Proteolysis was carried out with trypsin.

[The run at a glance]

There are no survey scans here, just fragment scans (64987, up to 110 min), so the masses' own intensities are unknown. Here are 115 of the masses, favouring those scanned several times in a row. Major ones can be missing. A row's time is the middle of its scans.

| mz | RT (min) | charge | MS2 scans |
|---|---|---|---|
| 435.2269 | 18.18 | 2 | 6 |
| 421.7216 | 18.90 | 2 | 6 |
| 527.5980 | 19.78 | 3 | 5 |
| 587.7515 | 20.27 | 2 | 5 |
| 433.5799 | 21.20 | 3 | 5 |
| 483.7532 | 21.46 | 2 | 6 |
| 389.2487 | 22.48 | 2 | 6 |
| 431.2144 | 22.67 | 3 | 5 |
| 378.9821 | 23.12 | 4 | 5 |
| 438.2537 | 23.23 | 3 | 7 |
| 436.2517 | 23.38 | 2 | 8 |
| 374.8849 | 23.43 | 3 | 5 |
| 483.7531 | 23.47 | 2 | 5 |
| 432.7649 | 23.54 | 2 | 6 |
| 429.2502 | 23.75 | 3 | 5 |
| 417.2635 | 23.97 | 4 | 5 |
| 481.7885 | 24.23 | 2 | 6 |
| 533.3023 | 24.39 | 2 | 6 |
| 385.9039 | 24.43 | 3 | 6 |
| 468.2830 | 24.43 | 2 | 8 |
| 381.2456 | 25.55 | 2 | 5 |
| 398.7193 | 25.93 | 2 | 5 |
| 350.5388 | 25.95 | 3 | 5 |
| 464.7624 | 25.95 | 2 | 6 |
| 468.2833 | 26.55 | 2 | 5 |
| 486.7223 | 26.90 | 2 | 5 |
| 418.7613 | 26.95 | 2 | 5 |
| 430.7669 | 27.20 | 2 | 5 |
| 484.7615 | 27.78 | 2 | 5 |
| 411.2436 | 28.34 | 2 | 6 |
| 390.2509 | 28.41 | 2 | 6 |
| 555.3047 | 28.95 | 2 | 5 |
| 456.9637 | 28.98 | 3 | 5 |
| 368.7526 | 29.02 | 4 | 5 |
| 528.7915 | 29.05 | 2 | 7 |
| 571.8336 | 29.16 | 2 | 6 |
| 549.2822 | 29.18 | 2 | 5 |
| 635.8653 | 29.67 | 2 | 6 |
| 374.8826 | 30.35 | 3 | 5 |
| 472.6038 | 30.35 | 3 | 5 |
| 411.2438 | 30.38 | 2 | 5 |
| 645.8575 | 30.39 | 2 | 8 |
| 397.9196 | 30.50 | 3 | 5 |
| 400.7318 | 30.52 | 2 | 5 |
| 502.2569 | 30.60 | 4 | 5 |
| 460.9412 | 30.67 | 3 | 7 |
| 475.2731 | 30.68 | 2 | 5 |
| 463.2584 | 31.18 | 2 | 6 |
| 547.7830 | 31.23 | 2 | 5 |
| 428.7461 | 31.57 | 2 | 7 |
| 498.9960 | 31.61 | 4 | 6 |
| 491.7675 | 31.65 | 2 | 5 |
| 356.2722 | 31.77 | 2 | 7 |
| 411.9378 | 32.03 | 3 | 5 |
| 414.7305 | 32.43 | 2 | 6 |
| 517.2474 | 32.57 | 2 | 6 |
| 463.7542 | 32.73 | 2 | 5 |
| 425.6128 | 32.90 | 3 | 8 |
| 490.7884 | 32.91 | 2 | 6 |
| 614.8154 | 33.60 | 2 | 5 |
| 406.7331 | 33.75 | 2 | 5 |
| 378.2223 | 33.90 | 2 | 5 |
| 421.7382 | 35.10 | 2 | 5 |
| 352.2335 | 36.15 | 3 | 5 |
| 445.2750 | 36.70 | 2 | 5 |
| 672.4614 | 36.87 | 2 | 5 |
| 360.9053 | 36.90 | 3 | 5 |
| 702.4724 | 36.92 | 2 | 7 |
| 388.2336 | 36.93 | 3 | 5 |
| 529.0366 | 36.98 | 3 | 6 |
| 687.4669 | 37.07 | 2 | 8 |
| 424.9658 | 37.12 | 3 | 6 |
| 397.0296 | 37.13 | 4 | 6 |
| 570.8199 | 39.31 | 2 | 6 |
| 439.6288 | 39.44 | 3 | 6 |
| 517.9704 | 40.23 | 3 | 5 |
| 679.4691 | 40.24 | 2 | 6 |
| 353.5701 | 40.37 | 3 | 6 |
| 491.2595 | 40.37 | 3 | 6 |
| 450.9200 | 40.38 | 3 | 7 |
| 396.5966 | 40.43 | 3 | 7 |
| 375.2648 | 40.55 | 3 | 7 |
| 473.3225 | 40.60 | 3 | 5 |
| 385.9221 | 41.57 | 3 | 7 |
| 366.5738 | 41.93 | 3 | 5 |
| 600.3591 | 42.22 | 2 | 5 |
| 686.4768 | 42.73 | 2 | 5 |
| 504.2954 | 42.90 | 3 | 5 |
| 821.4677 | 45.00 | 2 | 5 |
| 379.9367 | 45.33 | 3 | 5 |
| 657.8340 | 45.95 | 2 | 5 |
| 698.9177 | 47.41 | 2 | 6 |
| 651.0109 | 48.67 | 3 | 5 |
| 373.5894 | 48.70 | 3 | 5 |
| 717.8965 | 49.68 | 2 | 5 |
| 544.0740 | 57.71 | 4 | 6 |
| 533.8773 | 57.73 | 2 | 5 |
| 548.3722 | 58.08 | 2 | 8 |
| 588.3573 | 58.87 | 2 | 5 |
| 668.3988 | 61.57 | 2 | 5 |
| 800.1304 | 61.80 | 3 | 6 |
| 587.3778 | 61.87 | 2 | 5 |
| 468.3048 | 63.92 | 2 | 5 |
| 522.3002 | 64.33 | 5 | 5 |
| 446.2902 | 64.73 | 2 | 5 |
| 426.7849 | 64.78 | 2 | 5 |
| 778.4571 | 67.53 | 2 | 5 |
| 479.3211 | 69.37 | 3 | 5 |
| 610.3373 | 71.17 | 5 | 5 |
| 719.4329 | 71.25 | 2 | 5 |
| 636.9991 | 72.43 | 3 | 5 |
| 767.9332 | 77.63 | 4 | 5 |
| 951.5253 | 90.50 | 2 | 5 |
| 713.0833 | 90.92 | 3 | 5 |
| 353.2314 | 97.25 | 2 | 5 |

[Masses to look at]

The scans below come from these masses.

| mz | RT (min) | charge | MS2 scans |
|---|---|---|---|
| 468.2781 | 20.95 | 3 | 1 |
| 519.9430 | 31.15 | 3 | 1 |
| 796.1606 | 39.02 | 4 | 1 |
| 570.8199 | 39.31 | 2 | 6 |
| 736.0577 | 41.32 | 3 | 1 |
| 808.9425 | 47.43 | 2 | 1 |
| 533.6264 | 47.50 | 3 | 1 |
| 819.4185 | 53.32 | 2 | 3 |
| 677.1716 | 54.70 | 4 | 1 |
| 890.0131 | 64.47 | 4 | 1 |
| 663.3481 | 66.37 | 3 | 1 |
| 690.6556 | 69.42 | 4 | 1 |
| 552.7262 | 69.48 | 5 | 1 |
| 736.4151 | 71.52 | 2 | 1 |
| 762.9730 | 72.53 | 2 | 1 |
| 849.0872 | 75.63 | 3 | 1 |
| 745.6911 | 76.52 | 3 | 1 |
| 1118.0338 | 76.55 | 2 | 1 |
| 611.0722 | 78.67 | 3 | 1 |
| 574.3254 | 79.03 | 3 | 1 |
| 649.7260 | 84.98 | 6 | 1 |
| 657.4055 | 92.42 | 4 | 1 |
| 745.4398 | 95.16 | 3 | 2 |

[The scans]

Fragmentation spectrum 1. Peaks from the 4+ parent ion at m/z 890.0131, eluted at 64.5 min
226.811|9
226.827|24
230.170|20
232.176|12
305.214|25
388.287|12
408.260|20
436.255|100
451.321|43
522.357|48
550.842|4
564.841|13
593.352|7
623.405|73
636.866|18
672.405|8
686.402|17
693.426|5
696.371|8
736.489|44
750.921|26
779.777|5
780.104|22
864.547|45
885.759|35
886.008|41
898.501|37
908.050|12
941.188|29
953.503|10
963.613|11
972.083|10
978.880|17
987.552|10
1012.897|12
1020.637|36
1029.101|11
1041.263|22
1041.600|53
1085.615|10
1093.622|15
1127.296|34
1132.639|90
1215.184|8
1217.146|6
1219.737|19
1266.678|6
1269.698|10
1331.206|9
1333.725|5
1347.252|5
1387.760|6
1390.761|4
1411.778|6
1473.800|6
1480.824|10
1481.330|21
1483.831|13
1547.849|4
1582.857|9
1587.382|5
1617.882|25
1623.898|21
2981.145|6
Leading candidate: (+304.21)-MPYK(+304.21)GSVENGAYK(+304.21)AQGVQLTAK(+304.21), probability 0.99
What each peak is:
mz,ion
451.321,y1
522.357,y2
623.405,y3
736.489,y4
864.547,y5
963.613,y6
1020.637,y7
1219.737,y9
908.050,y11++
972.083,y13++
1029.101,y14++
1093.622,y15++
1215.184,y18++
1041.263,y21+++
436.255,b1
696.371,b3
564.841,b4++
593.352,b5++
636.866,b6++
686.402,b7++
750.921,b8++
953.503,b12++
780.104,b13+++
1347.252,b17++
898.501,b17+++
941.188,b18+++
978.880,b19+++
408.260,a1
885.759,precursor-NH3++++
693.426,internal PYK(+304.21)
305.214,tag ion
886.008,precursor-NH3++++ iso1
1041.600,y21+++ iso1

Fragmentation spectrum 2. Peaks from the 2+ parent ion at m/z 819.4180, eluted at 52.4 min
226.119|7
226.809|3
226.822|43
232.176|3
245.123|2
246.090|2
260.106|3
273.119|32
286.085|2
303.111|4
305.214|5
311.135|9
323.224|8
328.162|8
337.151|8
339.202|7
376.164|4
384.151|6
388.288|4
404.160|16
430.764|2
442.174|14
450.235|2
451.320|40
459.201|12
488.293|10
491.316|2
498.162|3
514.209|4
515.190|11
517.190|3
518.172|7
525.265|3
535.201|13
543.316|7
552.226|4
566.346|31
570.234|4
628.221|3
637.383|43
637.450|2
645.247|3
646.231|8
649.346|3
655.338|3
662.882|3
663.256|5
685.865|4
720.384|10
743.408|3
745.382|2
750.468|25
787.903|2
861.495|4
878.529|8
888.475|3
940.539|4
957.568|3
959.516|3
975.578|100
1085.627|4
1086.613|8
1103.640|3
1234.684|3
Leading candidate: TGNMMQPQLADK(+304.21), probability 0.99
What each peak is:
mz,ion
451.320,y1
566.346,y2
637.383,y3
750.468,y4
878.529,y5
975.578,y6
488.293,y6++
1103.640,y7
1234.684,y8
273.119,b3
404.160,b4
535.201,b5
663.256,b6
861.495,y5-NH3
957.568,y6-H2O
1085.627,y7-H2O
1086.613,y7-NH3
543.316,y7-H2O++
517.190,b5-H2O
518.172,b5-NH3
645.247,b6-H2O
646.231,b6-NH3
245.123,a3
376.164,a4
226.119,internal QP
246.090,internal NM
260.106,internal MQ
303.111,internal GNM
339.202,internal PQL
525.265,internal PQLAD
305.214,tag ion

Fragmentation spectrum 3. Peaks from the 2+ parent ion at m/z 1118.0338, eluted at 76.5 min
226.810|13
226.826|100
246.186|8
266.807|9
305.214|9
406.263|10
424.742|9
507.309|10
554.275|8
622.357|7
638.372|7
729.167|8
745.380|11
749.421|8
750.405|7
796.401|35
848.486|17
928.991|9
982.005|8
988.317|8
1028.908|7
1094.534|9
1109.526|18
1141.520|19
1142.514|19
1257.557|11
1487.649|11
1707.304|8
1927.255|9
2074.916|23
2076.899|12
Leading candidate: (+304.21)-TTNQVMDTEDLEMFTR, probability 0.90
What each peak is:
mz,ion
554.275,y4
796.401,y6
1141.520,y9
406.263,b1
507.309,b2
848.486,b5
1094.534,b7
1109.526,precursor-NH3++
305.214,tag ion
1142.514,y9 iso1

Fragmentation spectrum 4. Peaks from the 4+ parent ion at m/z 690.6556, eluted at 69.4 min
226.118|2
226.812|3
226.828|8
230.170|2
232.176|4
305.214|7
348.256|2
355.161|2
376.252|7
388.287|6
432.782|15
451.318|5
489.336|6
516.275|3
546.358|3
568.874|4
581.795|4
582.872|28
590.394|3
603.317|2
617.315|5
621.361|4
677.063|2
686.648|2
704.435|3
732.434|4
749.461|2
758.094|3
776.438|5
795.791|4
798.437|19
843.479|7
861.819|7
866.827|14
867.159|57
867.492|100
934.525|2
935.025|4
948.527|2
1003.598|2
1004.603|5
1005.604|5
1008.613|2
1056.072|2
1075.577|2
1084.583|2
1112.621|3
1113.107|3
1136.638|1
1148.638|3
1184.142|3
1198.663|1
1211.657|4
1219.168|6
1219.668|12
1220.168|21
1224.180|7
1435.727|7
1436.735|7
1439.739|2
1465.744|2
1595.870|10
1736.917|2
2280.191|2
Leading candidate: (+304.21)-ALGWK(+304.21)PQETFESGIRK(+304.21), probability 0.99
What each peak is:
mz,ion
451.318,y1
432.782,y5++
621.361,y8++
1595.870,y11
798.437,y11++
376.252,b1
489.336,b2
546.358,b3
732.434,b4
582.872,b5++
948.527,b11++
590.394,y2-NH3
348.256,a1
355.161,internal PQE
305.214,tag ion

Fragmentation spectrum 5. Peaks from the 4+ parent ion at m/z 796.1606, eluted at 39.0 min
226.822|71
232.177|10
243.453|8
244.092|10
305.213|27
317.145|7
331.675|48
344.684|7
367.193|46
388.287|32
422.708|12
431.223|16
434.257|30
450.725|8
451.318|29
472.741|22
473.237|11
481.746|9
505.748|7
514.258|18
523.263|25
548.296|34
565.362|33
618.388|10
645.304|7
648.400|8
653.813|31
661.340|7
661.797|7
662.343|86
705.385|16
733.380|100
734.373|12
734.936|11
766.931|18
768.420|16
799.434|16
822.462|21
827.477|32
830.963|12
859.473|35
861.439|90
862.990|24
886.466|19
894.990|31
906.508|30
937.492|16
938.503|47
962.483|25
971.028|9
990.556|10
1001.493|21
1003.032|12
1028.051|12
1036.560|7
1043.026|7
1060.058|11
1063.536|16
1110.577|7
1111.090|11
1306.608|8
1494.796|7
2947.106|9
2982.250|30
Leading candidate: (+304.21)-ENNAQTTNESAGQK(+304.21)VDSSM(+15.99)NK(+304.21), probability 0.99
What each peak is:
mz,ion
451.318,y1
565.362,y2
799.434,y4
886.466,y5
1001.493,y6
766.931,y8++
830.963,y9++
859.473,y10++
894.990,y11++
938.503,y12++
1003.032,y13++
1060.058,y14++
1110.577,y15++
434.257,b1
548.296,b2
662.343,b3
733.380,b4
861.439,b5
962.483,b6
1063.536,b7
1306.608,b9
648.400,y3-CH4SO
937.492,y6-CH4SO
1036.560,y7-CH4SO
734.936,y8-CH4SO++
822.462,y9-NH3++
827.477,y10-CH4SO++
862.990,y11-CH4SO++
906.508,y12-CH4SO++
971.028,y13-CH4SO++
1028.051,y14-CH4SO++
705.385,a4
244.092,internal NE
317.145,internal TTN
618.388,internal GQK(+304.21)
305.213,tag ion

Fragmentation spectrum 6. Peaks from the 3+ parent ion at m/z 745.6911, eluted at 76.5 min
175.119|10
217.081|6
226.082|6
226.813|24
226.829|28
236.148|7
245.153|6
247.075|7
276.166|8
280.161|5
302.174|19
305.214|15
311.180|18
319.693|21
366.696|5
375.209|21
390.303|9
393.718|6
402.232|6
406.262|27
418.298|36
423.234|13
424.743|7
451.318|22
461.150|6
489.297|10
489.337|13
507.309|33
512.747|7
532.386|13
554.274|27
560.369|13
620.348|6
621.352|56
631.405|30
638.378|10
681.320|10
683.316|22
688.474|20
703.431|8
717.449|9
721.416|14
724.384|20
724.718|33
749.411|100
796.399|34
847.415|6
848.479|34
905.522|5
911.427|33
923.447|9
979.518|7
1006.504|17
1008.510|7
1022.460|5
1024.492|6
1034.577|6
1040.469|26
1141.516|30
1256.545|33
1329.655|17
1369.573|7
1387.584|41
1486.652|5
Same neutral mass as scan 3, in a different charge state and at about the same time. Recurring here: scan 3's b1, b2, b5, y4, y6 and y9.
Leading candidate: (+304.21)-TTNQVMDTEDLEMFTR, probability 0.99
What each peak is:
mz,ion
175.119,y1
276.166,y2
423.234,y3
554.274,y4
683.316,y5
796.399,y6
911.427,y7
1040.469,y8
1141.516,y9
1256.545,y10
1387.584,y11
1486.652,y12
406.262,b1
507.309,b2
621.352,b3
749.411,b4
848.479,b5
979.518,b6
1022.460,y8-H2O
1369.573,y11-H2O
489.297,b2-H2O
721.416,a4
217.081,internal DT
247.075,internal MD
461.150,internal DTED
305.214,tag ion

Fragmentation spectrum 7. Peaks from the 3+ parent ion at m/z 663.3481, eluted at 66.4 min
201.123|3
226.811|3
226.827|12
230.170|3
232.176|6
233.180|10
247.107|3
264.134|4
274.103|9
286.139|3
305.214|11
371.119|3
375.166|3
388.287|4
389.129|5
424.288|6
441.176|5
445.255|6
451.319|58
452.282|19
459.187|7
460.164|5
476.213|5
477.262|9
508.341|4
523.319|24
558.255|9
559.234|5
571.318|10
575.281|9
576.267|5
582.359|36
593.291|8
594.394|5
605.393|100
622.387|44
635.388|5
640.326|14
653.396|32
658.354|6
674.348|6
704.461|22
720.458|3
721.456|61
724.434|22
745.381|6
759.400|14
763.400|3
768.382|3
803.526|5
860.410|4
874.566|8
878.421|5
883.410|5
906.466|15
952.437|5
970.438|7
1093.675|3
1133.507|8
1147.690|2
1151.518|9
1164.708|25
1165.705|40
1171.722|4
Leading candidate: QYTTVVADTGDIAAMK(+304.21), probability 0.99
What each peak is:
mz,ion
451.319,y1
582.359,y2
653.396,y3
724.434,y4
593.291,b5
763.400,b7
878.421,b8
1151.518,b11
635.388,y3-H2O
640.326,y10-NH3++
375.166,b3-H2O
476.213,b4-H2O
575.281,b5-H2O
576.267,b5-NH3
674.348,b6-H2O
745.381,b7-H2O
860.410,b8-H2O
1133.507,b11-H2O
264.134,a2
274.103,internal DTG
286.139,internal VAD
389.129,internal DTGD
305.214,tag ion

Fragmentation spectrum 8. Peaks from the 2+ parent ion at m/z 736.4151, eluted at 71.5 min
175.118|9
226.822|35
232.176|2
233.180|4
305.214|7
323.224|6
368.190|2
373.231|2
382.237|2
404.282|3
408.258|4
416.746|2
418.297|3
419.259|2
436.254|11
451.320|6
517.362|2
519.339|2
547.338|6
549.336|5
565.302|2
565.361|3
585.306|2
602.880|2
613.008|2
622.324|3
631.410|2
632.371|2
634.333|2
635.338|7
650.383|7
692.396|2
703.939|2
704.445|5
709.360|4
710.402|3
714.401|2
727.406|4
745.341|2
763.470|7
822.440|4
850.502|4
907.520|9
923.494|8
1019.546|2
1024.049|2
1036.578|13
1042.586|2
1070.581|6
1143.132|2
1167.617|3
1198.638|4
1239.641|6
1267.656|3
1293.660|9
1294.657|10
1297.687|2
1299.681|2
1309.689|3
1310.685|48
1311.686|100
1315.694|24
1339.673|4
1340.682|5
Leading candidate: (+304.21)-MLTLSGYQVR, probability 0.99
What each peak is:
mz,ion
175.118,y1
565.302,y4
622.324,y5
709.360,y6
822.440,y7
923.494,y8
1036.578,y9
436.254,b1
549.336,b2
650.383,b3
763.470,b4
850.502,b5
907.520,b6
1070.581,b7
1198.638,b8
1019.546,y9-NH3
632.371,b3-H2O
408.258,a1
1042.586,a7
727.406,precursor-H2O++
305.214,tag ion

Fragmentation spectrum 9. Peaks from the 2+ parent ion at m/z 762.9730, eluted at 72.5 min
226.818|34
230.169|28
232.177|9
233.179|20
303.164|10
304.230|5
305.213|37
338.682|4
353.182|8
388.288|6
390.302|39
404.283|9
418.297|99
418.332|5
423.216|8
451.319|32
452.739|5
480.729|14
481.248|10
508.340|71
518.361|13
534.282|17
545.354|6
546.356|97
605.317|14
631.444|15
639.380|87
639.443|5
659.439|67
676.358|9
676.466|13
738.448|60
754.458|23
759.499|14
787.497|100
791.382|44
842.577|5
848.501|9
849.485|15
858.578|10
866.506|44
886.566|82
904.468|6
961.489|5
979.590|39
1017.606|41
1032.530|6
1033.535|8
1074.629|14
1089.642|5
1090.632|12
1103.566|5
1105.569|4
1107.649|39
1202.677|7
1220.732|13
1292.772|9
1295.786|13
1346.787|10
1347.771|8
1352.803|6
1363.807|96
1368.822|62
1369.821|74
Leading candidate: (+304.21)-LQLQVMGK(+304.21), probability 0.99
What each peak is:
mz,ion
451.319,y1
508.340,y2
639.380,y3
738.448,y4
866.506,y5
979.590,y6
1107.649,y7
418.297,b1
546.356,b2
659.439,b3
787.497,b4
886.566,b5
1017.606,b6
1074.629,b7
849.485,y5-NH3
1090.632,y7-NH3
390.302,a1
518.361,a2
631.444,a3
759.499,a4
754.458,precursor-NH3++
305.213,tag ion

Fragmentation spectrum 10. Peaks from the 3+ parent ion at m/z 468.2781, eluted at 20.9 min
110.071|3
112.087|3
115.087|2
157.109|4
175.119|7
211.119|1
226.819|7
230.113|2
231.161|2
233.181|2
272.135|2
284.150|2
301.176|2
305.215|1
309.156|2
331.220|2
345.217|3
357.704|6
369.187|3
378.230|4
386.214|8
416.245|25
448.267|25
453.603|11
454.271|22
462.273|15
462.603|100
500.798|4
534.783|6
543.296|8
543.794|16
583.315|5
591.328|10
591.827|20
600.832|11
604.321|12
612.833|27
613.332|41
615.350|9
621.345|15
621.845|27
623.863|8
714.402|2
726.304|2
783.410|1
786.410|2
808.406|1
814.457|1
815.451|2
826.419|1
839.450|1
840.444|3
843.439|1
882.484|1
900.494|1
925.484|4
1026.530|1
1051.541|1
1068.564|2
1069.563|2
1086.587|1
Leading candidate: (+304.21)-RVQ(+0.98)TARPNR, probability 0.65; alternatively anything else, probability 0.35
What each peak is:
mz,ion
175.119,y1
386.214,y3
714.402,y6
357.704,y6++
843.439,y7
231.161,b1++
345.217,b3++
157.109,y1-H2O
272.135,y2-NH3
369.187,y3-NH3
826.419,y7-NH3
925.484,y8-NH3
500.798,b6-NH3++
462.273,precursor-H2O+++
462.603,precursor-NH3+++
112.087,Imm-R-NH3
305.215,tag ion

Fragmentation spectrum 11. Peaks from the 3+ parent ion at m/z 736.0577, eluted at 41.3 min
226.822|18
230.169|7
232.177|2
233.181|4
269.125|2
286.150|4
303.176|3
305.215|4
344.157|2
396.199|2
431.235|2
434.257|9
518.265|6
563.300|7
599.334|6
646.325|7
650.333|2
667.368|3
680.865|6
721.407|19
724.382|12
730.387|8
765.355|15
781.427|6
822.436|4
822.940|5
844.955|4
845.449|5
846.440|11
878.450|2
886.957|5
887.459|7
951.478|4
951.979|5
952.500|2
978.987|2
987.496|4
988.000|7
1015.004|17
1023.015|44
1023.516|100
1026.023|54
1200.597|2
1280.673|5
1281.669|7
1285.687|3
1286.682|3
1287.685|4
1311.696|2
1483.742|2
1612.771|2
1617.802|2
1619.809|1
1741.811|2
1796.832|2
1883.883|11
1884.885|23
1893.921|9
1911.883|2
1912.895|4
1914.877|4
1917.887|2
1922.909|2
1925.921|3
Leading candidate: (+304.21)-EESDK(+304.21)YSIQSQQR, probability 0.99
What each peak is:
mz,ion
303.176,y2
431.235,y3
518.265,y4
646.325,y5
846.440,y7
721.407,y9++
822.436,y11++
886.957,y12++
434.257,b1
563.300,b2
650.333,b3
765.355,b4
599.334,b5++
680.865,b6++
724.382,b7++
844.955,b9++
952.500,b11++
286.150,y2-NH3
878.450,y12-NH3++
730.387,precursor-NH3+++
344.157,internal QSQ
305.215,tag ion
822.940,y11++ iso1
845.449,b9++ iso1
887.459,y12++ iso1

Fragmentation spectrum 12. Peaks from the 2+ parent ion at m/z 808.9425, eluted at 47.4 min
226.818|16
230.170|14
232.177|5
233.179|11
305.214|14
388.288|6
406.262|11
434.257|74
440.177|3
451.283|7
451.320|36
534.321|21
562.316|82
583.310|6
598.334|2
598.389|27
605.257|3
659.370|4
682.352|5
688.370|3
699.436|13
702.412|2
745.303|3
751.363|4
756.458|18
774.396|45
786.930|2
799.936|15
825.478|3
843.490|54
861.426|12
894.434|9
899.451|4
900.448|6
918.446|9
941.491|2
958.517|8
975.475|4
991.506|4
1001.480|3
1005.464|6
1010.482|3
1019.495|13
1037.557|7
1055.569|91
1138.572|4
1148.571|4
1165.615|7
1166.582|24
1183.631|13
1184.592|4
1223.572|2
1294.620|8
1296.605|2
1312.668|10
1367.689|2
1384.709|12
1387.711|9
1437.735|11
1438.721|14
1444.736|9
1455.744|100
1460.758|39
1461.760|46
Leading candidate: (+304.21)-EQPDSGTFK(+304.21), probability 0.99
What each peak is:
mz,ion
451.320,y1
598.389,y2
699.436,y3
756.458,y4
843.490,y5
958.517,y6
1055.569,y7
1183.631,y8
434.257,b1
562.316,b2
659.370,b3
774.396,b4
861.426,b5
918.446,b6
1019.495,b7
825.478,y5-H2O
941.491,y6-NH3
1037.557,y7-H2O
1165.615,y8-H2O
583.310,y8-H2O++
1001.480,b7-H2O
406.262,a1
534.321,a2
991.506,a7
799.936,precursor-H2O++
605.257,internal PDSGTF
305.214,tag ion

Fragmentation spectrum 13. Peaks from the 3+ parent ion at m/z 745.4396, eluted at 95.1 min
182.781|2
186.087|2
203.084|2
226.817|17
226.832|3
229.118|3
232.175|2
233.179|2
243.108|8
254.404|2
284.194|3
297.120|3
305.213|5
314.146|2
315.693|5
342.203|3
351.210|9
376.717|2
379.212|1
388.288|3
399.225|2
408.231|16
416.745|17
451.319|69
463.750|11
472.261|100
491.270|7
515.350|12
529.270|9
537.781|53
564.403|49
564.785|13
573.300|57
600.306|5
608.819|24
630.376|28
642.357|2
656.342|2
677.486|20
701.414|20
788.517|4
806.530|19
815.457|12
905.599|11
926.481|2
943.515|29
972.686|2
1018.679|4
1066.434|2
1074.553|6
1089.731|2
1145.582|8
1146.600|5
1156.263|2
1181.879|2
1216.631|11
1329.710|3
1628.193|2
Leading candidate: (+304.21)-PLDANQMAALVELLK(+304.21), probability 0.99
What each peak is:
mz,ion
451.319,y1
564.403,y2
677.486,y3
806.530,y4
905.599,y5
1018.679,y6
515.350,b2
630.376,b3
701.414,b4
815.457,b5
943.515,b6
1074.553,b7
1145.582,b8
1216.631,b9
1329.710,b10
788.517,y4-H2O
926.481,b6-NH3
186.087,internal AN
203.084,internal MA
229.118,internal LD
243.108,internal NQ
284.194,internal ALV
314.146,internal ANQ
342.203,internal LVE
305.213,tag ion

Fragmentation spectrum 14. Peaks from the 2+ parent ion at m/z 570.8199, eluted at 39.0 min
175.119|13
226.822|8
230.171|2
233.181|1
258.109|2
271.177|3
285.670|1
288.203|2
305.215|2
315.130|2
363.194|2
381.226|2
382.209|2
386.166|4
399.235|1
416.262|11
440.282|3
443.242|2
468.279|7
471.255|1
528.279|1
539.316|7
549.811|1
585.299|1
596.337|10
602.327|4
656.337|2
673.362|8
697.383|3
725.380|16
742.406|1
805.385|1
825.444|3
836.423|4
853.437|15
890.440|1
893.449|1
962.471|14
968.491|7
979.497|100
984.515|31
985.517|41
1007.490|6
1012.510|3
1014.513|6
Leading candidate: (+304.21)-YAGEQIR, probability 0.99
What each peak is:
mz,ion
175.119,y1
288.203,y2
416.262,y3
602.327,y5
673.362,y6
468.279,b1
539.316,b2
596.337,b3
725.380,b4
853.437,b5
271.177,y2-NH3
399.235,y3-NH3
528.279,y4-NH3
585.299,y5-NH3
656.337,y6-NH3
440.282,a1
697.383,a4
825.444,a5
258.109,internal AGE
315.130,internal GEQ
386.166,internal AGEQ
305.215,tag ion

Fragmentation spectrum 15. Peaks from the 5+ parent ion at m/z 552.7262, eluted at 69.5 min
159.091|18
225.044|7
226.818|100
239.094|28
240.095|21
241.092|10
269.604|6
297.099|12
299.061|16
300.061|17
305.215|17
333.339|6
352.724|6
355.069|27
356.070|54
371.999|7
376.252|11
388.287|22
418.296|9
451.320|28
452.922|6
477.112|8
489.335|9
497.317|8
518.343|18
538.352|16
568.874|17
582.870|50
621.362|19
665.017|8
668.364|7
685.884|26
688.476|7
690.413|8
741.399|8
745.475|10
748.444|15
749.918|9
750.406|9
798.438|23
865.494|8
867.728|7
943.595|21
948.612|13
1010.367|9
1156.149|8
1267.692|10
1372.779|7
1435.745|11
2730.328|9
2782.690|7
The same neutral mass as scan 4, at another charge and at about the same time. Shared peaks include scan 4's b1, b2, b5++, y1, y8++ and y11++.
Leading candidate: (+304.21)-ALGWK(+304.21)PQETFESGIRK(+304.21), probability 0.90
What each peak is:
mz,ion
451.320,y1
621.362,y8++
685.884,y9++
749.918,y10++
798.438,y11++
376.252,b1
489.335,b2
582.870,b5++
741.399,y10-NH3++
159.091,Imm-W
305.215,tag ion

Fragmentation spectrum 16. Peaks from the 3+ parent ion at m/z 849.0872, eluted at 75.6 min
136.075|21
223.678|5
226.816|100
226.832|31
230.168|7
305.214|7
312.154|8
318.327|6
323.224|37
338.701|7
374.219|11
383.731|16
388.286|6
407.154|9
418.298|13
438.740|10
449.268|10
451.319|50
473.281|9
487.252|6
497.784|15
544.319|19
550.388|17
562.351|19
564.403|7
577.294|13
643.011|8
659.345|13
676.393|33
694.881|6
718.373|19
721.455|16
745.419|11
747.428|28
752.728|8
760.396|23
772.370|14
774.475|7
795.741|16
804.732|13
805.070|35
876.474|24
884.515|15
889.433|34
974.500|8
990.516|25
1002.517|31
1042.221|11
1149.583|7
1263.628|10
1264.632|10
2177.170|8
Leading candidate: (+304.21)-SGLNAENYENFIQ(+0.98)TDAAINR, probability 0.99
What each peak is:
mz,ion
473.281,y4
544.319,y5
659.345,y6
760.396,y7
889.433,y8
1002.517,y9
1149.583,y10
1263.628,y11
449.268,b2
562.351,b3
676.393,b4
747.428,b5
876.474,b6
990.516,b7
407.154,internal ENY
136.075,Imm-Y
305.214,tag ion
1264.632,y11 iso1

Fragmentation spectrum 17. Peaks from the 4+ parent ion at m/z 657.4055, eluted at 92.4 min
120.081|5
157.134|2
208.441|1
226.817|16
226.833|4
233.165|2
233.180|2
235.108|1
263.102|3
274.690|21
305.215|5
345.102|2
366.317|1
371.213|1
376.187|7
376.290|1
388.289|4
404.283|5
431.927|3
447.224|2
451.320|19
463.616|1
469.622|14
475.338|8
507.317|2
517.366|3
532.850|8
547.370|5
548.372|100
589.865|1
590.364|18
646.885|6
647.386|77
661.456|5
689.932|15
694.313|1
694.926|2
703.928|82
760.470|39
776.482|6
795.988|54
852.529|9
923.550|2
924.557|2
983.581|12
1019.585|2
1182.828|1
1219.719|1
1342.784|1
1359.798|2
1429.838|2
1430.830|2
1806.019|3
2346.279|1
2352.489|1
Leading candidate: (+304.21)-VLK(+304.21)DDNLLALFDIPK(+304.21), probability 0.99
What each peak is:
mz,ion
451.320,y1
548.372,y2
274.690,y2++
661.456,y3
776.482,y4
923.550,y5
404.283,b1
517.366,b2
475.338,b3++
532.850,b4++
590.364,b5++
647.386,b6++
703.928,b7++
760.470,b8++
795.988,b9++
852.529,b10++
983.581,b12++
694.926,b7-H2O++
376.290,a1
235.108,internal FD-CO
263.102,internal FD
345.102,internal DDN
376.187,internal LFD
447.224,internal ALFD
120.081,Imm-F
305.215,tag ion
924.557,y5 iso1

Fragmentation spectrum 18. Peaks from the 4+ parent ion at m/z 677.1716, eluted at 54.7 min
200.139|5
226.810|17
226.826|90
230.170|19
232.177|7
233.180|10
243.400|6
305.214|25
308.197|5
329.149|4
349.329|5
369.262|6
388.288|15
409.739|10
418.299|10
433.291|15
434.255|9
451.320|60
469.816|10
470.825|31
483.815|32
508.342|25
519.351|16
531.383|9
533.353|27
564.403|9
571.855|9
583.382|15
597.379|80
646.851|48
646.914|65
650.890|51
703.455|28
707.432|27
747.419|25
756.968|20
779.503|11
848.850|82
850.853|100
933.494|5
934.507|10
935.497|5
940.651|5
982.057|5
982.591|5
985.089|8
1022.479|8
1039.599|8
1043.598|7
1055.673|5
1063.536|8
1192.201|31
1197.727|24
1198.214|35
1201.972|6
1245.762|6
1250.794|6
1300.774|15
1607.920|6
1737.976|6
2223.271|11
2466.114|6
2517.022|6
Leading candidate: (+304.21)-K(+304.21)GATVQVITGSDK(+304.21)GK(+304.21), probability 0.99
What each peak is:
mz,ion
451.320,y1
508.342,y2
940.651,y3
470.825,y3++
1055.673,y4
571.855,y5++
1300.774,y7
650.890,y7++
707.432,y8++
756.968,y9++
985.089,y14++
369.262,b1++
433.291,b3++
483.815,b4++
533.353,b5++
597.379,b6++
646.914,b7++
703.455,b8++
305.214,tag ion

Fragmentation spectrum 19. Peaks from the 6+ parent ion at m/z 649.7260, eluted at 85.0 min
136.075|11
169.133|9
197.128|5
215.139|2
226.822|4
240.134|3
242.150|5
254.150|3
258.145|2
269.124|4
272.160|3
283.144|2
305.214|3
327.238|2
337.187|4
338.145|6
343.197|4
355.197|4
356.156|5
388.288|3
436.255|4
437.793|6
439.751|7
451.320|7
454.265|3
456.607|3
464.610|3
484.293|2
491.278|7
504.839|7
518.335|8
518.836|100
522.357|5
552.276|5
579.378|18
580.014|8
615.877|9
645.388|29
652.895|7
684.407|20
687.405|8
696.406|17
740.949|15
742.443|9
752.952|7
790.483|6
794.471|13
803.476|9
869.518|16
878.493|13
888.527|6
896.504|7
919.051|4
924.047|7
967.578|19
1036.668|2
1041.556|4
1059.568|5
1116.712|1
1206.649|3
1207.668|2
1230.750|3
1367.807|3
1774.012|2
Leading candidate: (+304.21)-ADIK(+304.21)PGNSLTLGAIPVGTVIHNIELRPGK(+304.21), probability 0.99
What each peak is:
mz,ion
451.320,y1
437.793,y5++
1116.712,y7
1230.750,y8
615.877,y8++
1367.807,y9
684.407,y9++
456.607,y9+++
740.949,y10++
790.483,y11++
869.518,y13++
580.014,y13+++
919.051,y14++
967.578,y15++
645.388,y15+++
491.278,b2
1036.668,b4
518.836,b4++
652.895,b7++
696.406,b8++
752.952,b9++
803.476,b10++
888.527,b12++
924.047,b13++
687.405,b8-H2O++
794.471,b10-H2O++
169.133,internal PV-CO
197.128,internal PV
215.139,internal LT
240.134,internal VGT-H2O
242.150,internal LGA
254.150,internal PVG
258.145,internal VGT
269.124,internal PGN
272.160,internal TLG
343.197,internal TLGA
355.197,internal PVGT
356.156,internal PGNS
454.265,internal PVGTV
305.214,tag ion

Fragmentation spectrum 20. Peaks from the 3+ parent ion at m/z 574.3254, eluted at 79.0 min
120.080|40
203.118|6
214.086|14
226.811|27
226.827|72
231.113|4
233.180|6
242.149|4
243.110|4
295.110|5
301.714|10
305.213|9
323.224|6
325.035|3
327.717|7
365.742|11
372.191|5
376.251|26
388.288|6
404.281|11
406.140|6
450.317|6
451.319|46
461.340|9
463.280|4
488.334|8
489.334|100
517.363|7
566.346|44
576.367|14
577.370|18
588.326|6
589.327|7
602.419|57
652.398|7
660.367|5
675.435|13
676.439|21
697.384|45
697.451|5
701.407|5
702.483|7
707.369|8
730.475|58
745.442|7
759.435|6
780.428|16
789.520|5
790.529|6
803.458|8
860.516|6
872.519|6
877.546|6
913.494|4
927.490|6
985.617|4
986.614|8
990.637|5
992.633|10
Leading candidate: (+304.21)-ALIQFM(+15.99)MDK(+304.21), probability 0.98
What each peak is:
mz,ion
451.319,y1
566.346,y2
697.384,y3
376.251,b1
489.334,b2
602.419,b3
730.475,b4
877.546,b5
780.428,y4-CH4SO
927.490,y5-CH4SO
860.516,b5-NH3
461.340,a2
702.483,a4
242.149,internal IQ
295.110,internal FM(+15.99)
120.080,Imm-F
305.213,tag ion
Looks chimeric with: (+304.21)-VLHPVLVAEALTR (3+), giving b2 517.363, y5 589.327, y6 660.367, y7 759.435, y8 872.519

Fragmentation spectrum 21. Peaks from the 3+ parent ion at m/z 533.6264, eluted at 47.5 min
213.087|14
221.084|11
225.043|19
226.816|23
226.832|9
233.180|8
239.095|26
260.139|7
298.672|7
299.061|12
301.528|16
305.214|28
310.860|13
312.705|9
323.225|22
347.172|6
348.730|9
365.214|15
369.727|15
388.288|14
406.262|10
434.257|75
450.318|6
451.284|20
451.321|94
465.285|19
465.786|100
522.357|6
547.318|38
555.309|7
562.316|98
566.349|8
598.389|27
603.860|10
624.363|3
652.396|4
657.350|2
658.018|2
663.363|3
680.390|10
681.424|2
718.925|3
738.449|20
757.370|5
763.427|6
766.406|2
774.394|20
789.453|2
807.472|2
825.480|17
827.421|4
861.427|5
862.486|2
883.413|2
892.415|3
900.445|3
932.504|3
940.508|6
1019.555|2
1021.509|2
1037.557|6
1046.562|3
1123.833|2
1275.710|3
Relative to scan 12, this peptide measures about 18.01 Da lighter. Shared peaks include that scan's b1, b2, b4, b5, y1 and y2. Moved by the same mass: scan 12's y3 to 681.424, y4 to 738.449, y5 to 825.480, y6 to 940.508, y7 to 1037.557.
Leading candidate: (+304.21)-EQPDSGT(-18.01)FK(+304.21), probability 0.85; alternatively anything else, probability 0.15
What each peak is:
mz,ion
451.321,y1
598.389,y2
681.424,y3
738.449,y4
369.727,y4++
825.480,y5
940.508,y6
1037.557,y7
434.257,b1
562.316,b2
774.394,b4
861.427,b5
807.472,y5-H2O
1019.555,y7-H2O
757.370,b4-NH3
900.445,b6-H2O
406.262,a1
213.087,internal PD
305.214,tag ion

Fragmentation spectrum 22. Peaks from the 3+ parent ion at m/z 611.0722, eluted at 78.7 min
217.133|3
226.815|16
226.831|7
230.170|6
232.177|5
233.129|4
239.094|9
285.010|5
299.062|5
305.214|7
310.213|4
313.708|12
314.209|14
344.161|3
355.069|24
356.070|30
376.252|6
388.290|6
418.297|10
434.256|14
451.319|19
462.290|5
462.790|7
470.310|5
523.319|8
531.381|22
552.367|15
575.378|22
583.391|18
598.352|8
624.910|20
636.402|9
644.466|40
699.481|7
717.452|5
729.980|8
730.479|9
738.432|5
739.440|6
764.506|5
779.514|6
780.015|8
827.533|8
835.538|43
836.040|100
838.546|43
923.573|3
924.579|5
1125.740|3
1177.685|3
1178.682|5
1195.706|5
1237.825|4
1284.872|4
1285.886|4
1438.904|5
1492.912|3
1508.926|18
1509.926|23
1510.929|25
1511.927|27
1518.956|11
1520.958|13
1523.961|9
Leading candidate: (+304.21)-ELGLK(+304.21)VPLVVR, probability 0.90
What each peak is:
mz,ion
583.391,y5
1284.872,y9
699.481,y10++
434.256,b1
717.452,b4
575.378,b5++
624.910,b6++
729.980,b8++
779.514,b9++
305.214,tag ion
730.479,b8++ iso1
780.015,b9++ iso1
1285.886,y9 iso1

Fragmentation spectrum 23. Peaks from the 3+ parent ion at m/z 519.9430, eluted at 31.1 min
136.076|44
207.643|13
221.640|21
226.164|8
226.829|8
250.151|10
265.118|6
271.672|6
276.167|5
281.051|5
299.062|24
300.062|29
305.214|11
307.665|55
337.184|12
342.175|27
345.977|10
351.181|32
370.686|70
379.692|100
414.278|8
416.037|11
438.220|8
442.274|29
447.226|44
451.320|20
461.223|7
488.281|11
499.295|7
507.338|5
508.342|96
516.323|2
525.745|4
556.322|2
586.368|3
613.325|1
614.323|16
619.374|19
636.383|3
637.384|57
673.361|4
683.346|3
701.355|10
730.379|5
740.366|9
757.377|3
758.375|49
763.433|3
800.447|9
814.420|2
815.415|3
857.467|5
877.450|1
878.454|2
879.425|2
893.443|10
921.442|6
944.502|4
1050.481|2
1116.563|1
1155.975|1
Leading candidate: (+304.21)-HGDSGYEGK(+304.21), probability 0.99
What each peak is:
mz,ion
451.320,y1
226.164,y1++
508.342,y2
637.384,y3
800.447,y4
857.467,y5
944.502,y6
442.274,b1
221.640,b1++
499.295,b2
250.151,b2++
614.323,b3
307.665,b3++
701.355,b4
351.181,b4++
758.375,b5
379.692,b5++
921.442,b6
461.223,b6++
1050.481,b7
525.745,b7++
619.374,y3-H2O
683.346,b4-H2O
342.175,b4-H2O++
740.366,b5-H2O
370.686,b5-H2O++
414.278,a1
673.361,a4
730.379,a5
893.443,a6
136.076,Imm-Y
305.214,tag ion

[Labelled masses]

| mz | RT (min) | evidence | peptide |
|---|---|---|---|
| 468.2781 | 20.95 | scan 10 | (+304.21)-RVQ(+0.98)TARPNR (uncertain) |
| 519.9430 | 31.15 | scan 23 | (+304.21)-HGDSGYEGK(+304.21) |
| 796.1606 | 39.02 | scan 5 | (+304.21)-ENNAQTTNESAGQK(+304.21)VDSSM(+15.99)NK(+304.21) |
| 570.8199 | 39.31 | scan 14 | (+304.21)-YAGEQIR |
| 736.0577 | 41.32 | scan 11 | (+304.21)-EESDK(+304.21)YSIQSQQR |
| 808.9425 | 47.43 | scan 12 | (+304.21)-EQPDSGTFK(+304.21) |
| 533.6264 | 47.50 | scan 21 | (+304.21)-EQPDSGT(-18.01)FK(+304.21) |
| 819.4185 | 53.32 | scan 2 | TGNMMQPQLADK(+304.21) |
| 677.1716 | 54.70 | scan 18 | (+304.21)-K(+304.21)GATVQVITGSDK(+304.21)GK(+304.21) |
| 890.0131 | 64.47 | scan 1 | (+304.21)-MPYK(+304.21)GSVENGAYK(+304.21)AQGVQLTAK(+304.21) |
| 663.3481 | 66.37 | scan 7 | QYTTVVADTGDIAAMK(+304.21) |
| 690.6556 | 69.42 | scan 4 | (+304.21)-ALGWK(+304.21)PQETFESGIRK(+304.21) |
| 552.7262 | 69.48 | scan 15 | (+304.21)-ALGWK(+304.21)PQETFESGIRK(+304.21) |
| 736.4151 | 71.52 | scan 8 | (+304.21)-MLTLSGYQVR |
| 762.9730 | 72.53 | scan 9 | (+304.21)-LQLQVMGK(+304.21) |
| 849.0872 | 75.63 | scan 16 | (+304.21)-SGLNAENYENFIQ(+0.98)TDAAINR |
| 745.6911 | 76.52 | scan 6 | (+304.21)-TTNQVMDTEDLEMFTR |
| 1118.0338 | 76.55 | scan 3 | (+304.21)-TTNQVMDTEDLEMFTR |
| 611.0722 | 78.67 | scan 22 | (+304.21)-ELGLK(+304.21)VPLVVR |
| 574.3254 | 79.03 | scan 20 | (+304.21)-ALIQFM(+15.99)MDK(+304.21) |
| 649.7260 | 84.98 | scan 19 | (+304.21)-ADIK(+304.21)PGNSLTLGAIPVGTVIHNIELRPGK(+304.21) |
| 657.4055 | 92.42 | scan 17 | (+304.21)-VLK(+304.21)DDNLLALFDIPK(+304.21) |
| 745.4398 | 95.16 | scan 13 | (+304.21)-PLDANQMAALVELLK(+304.21) |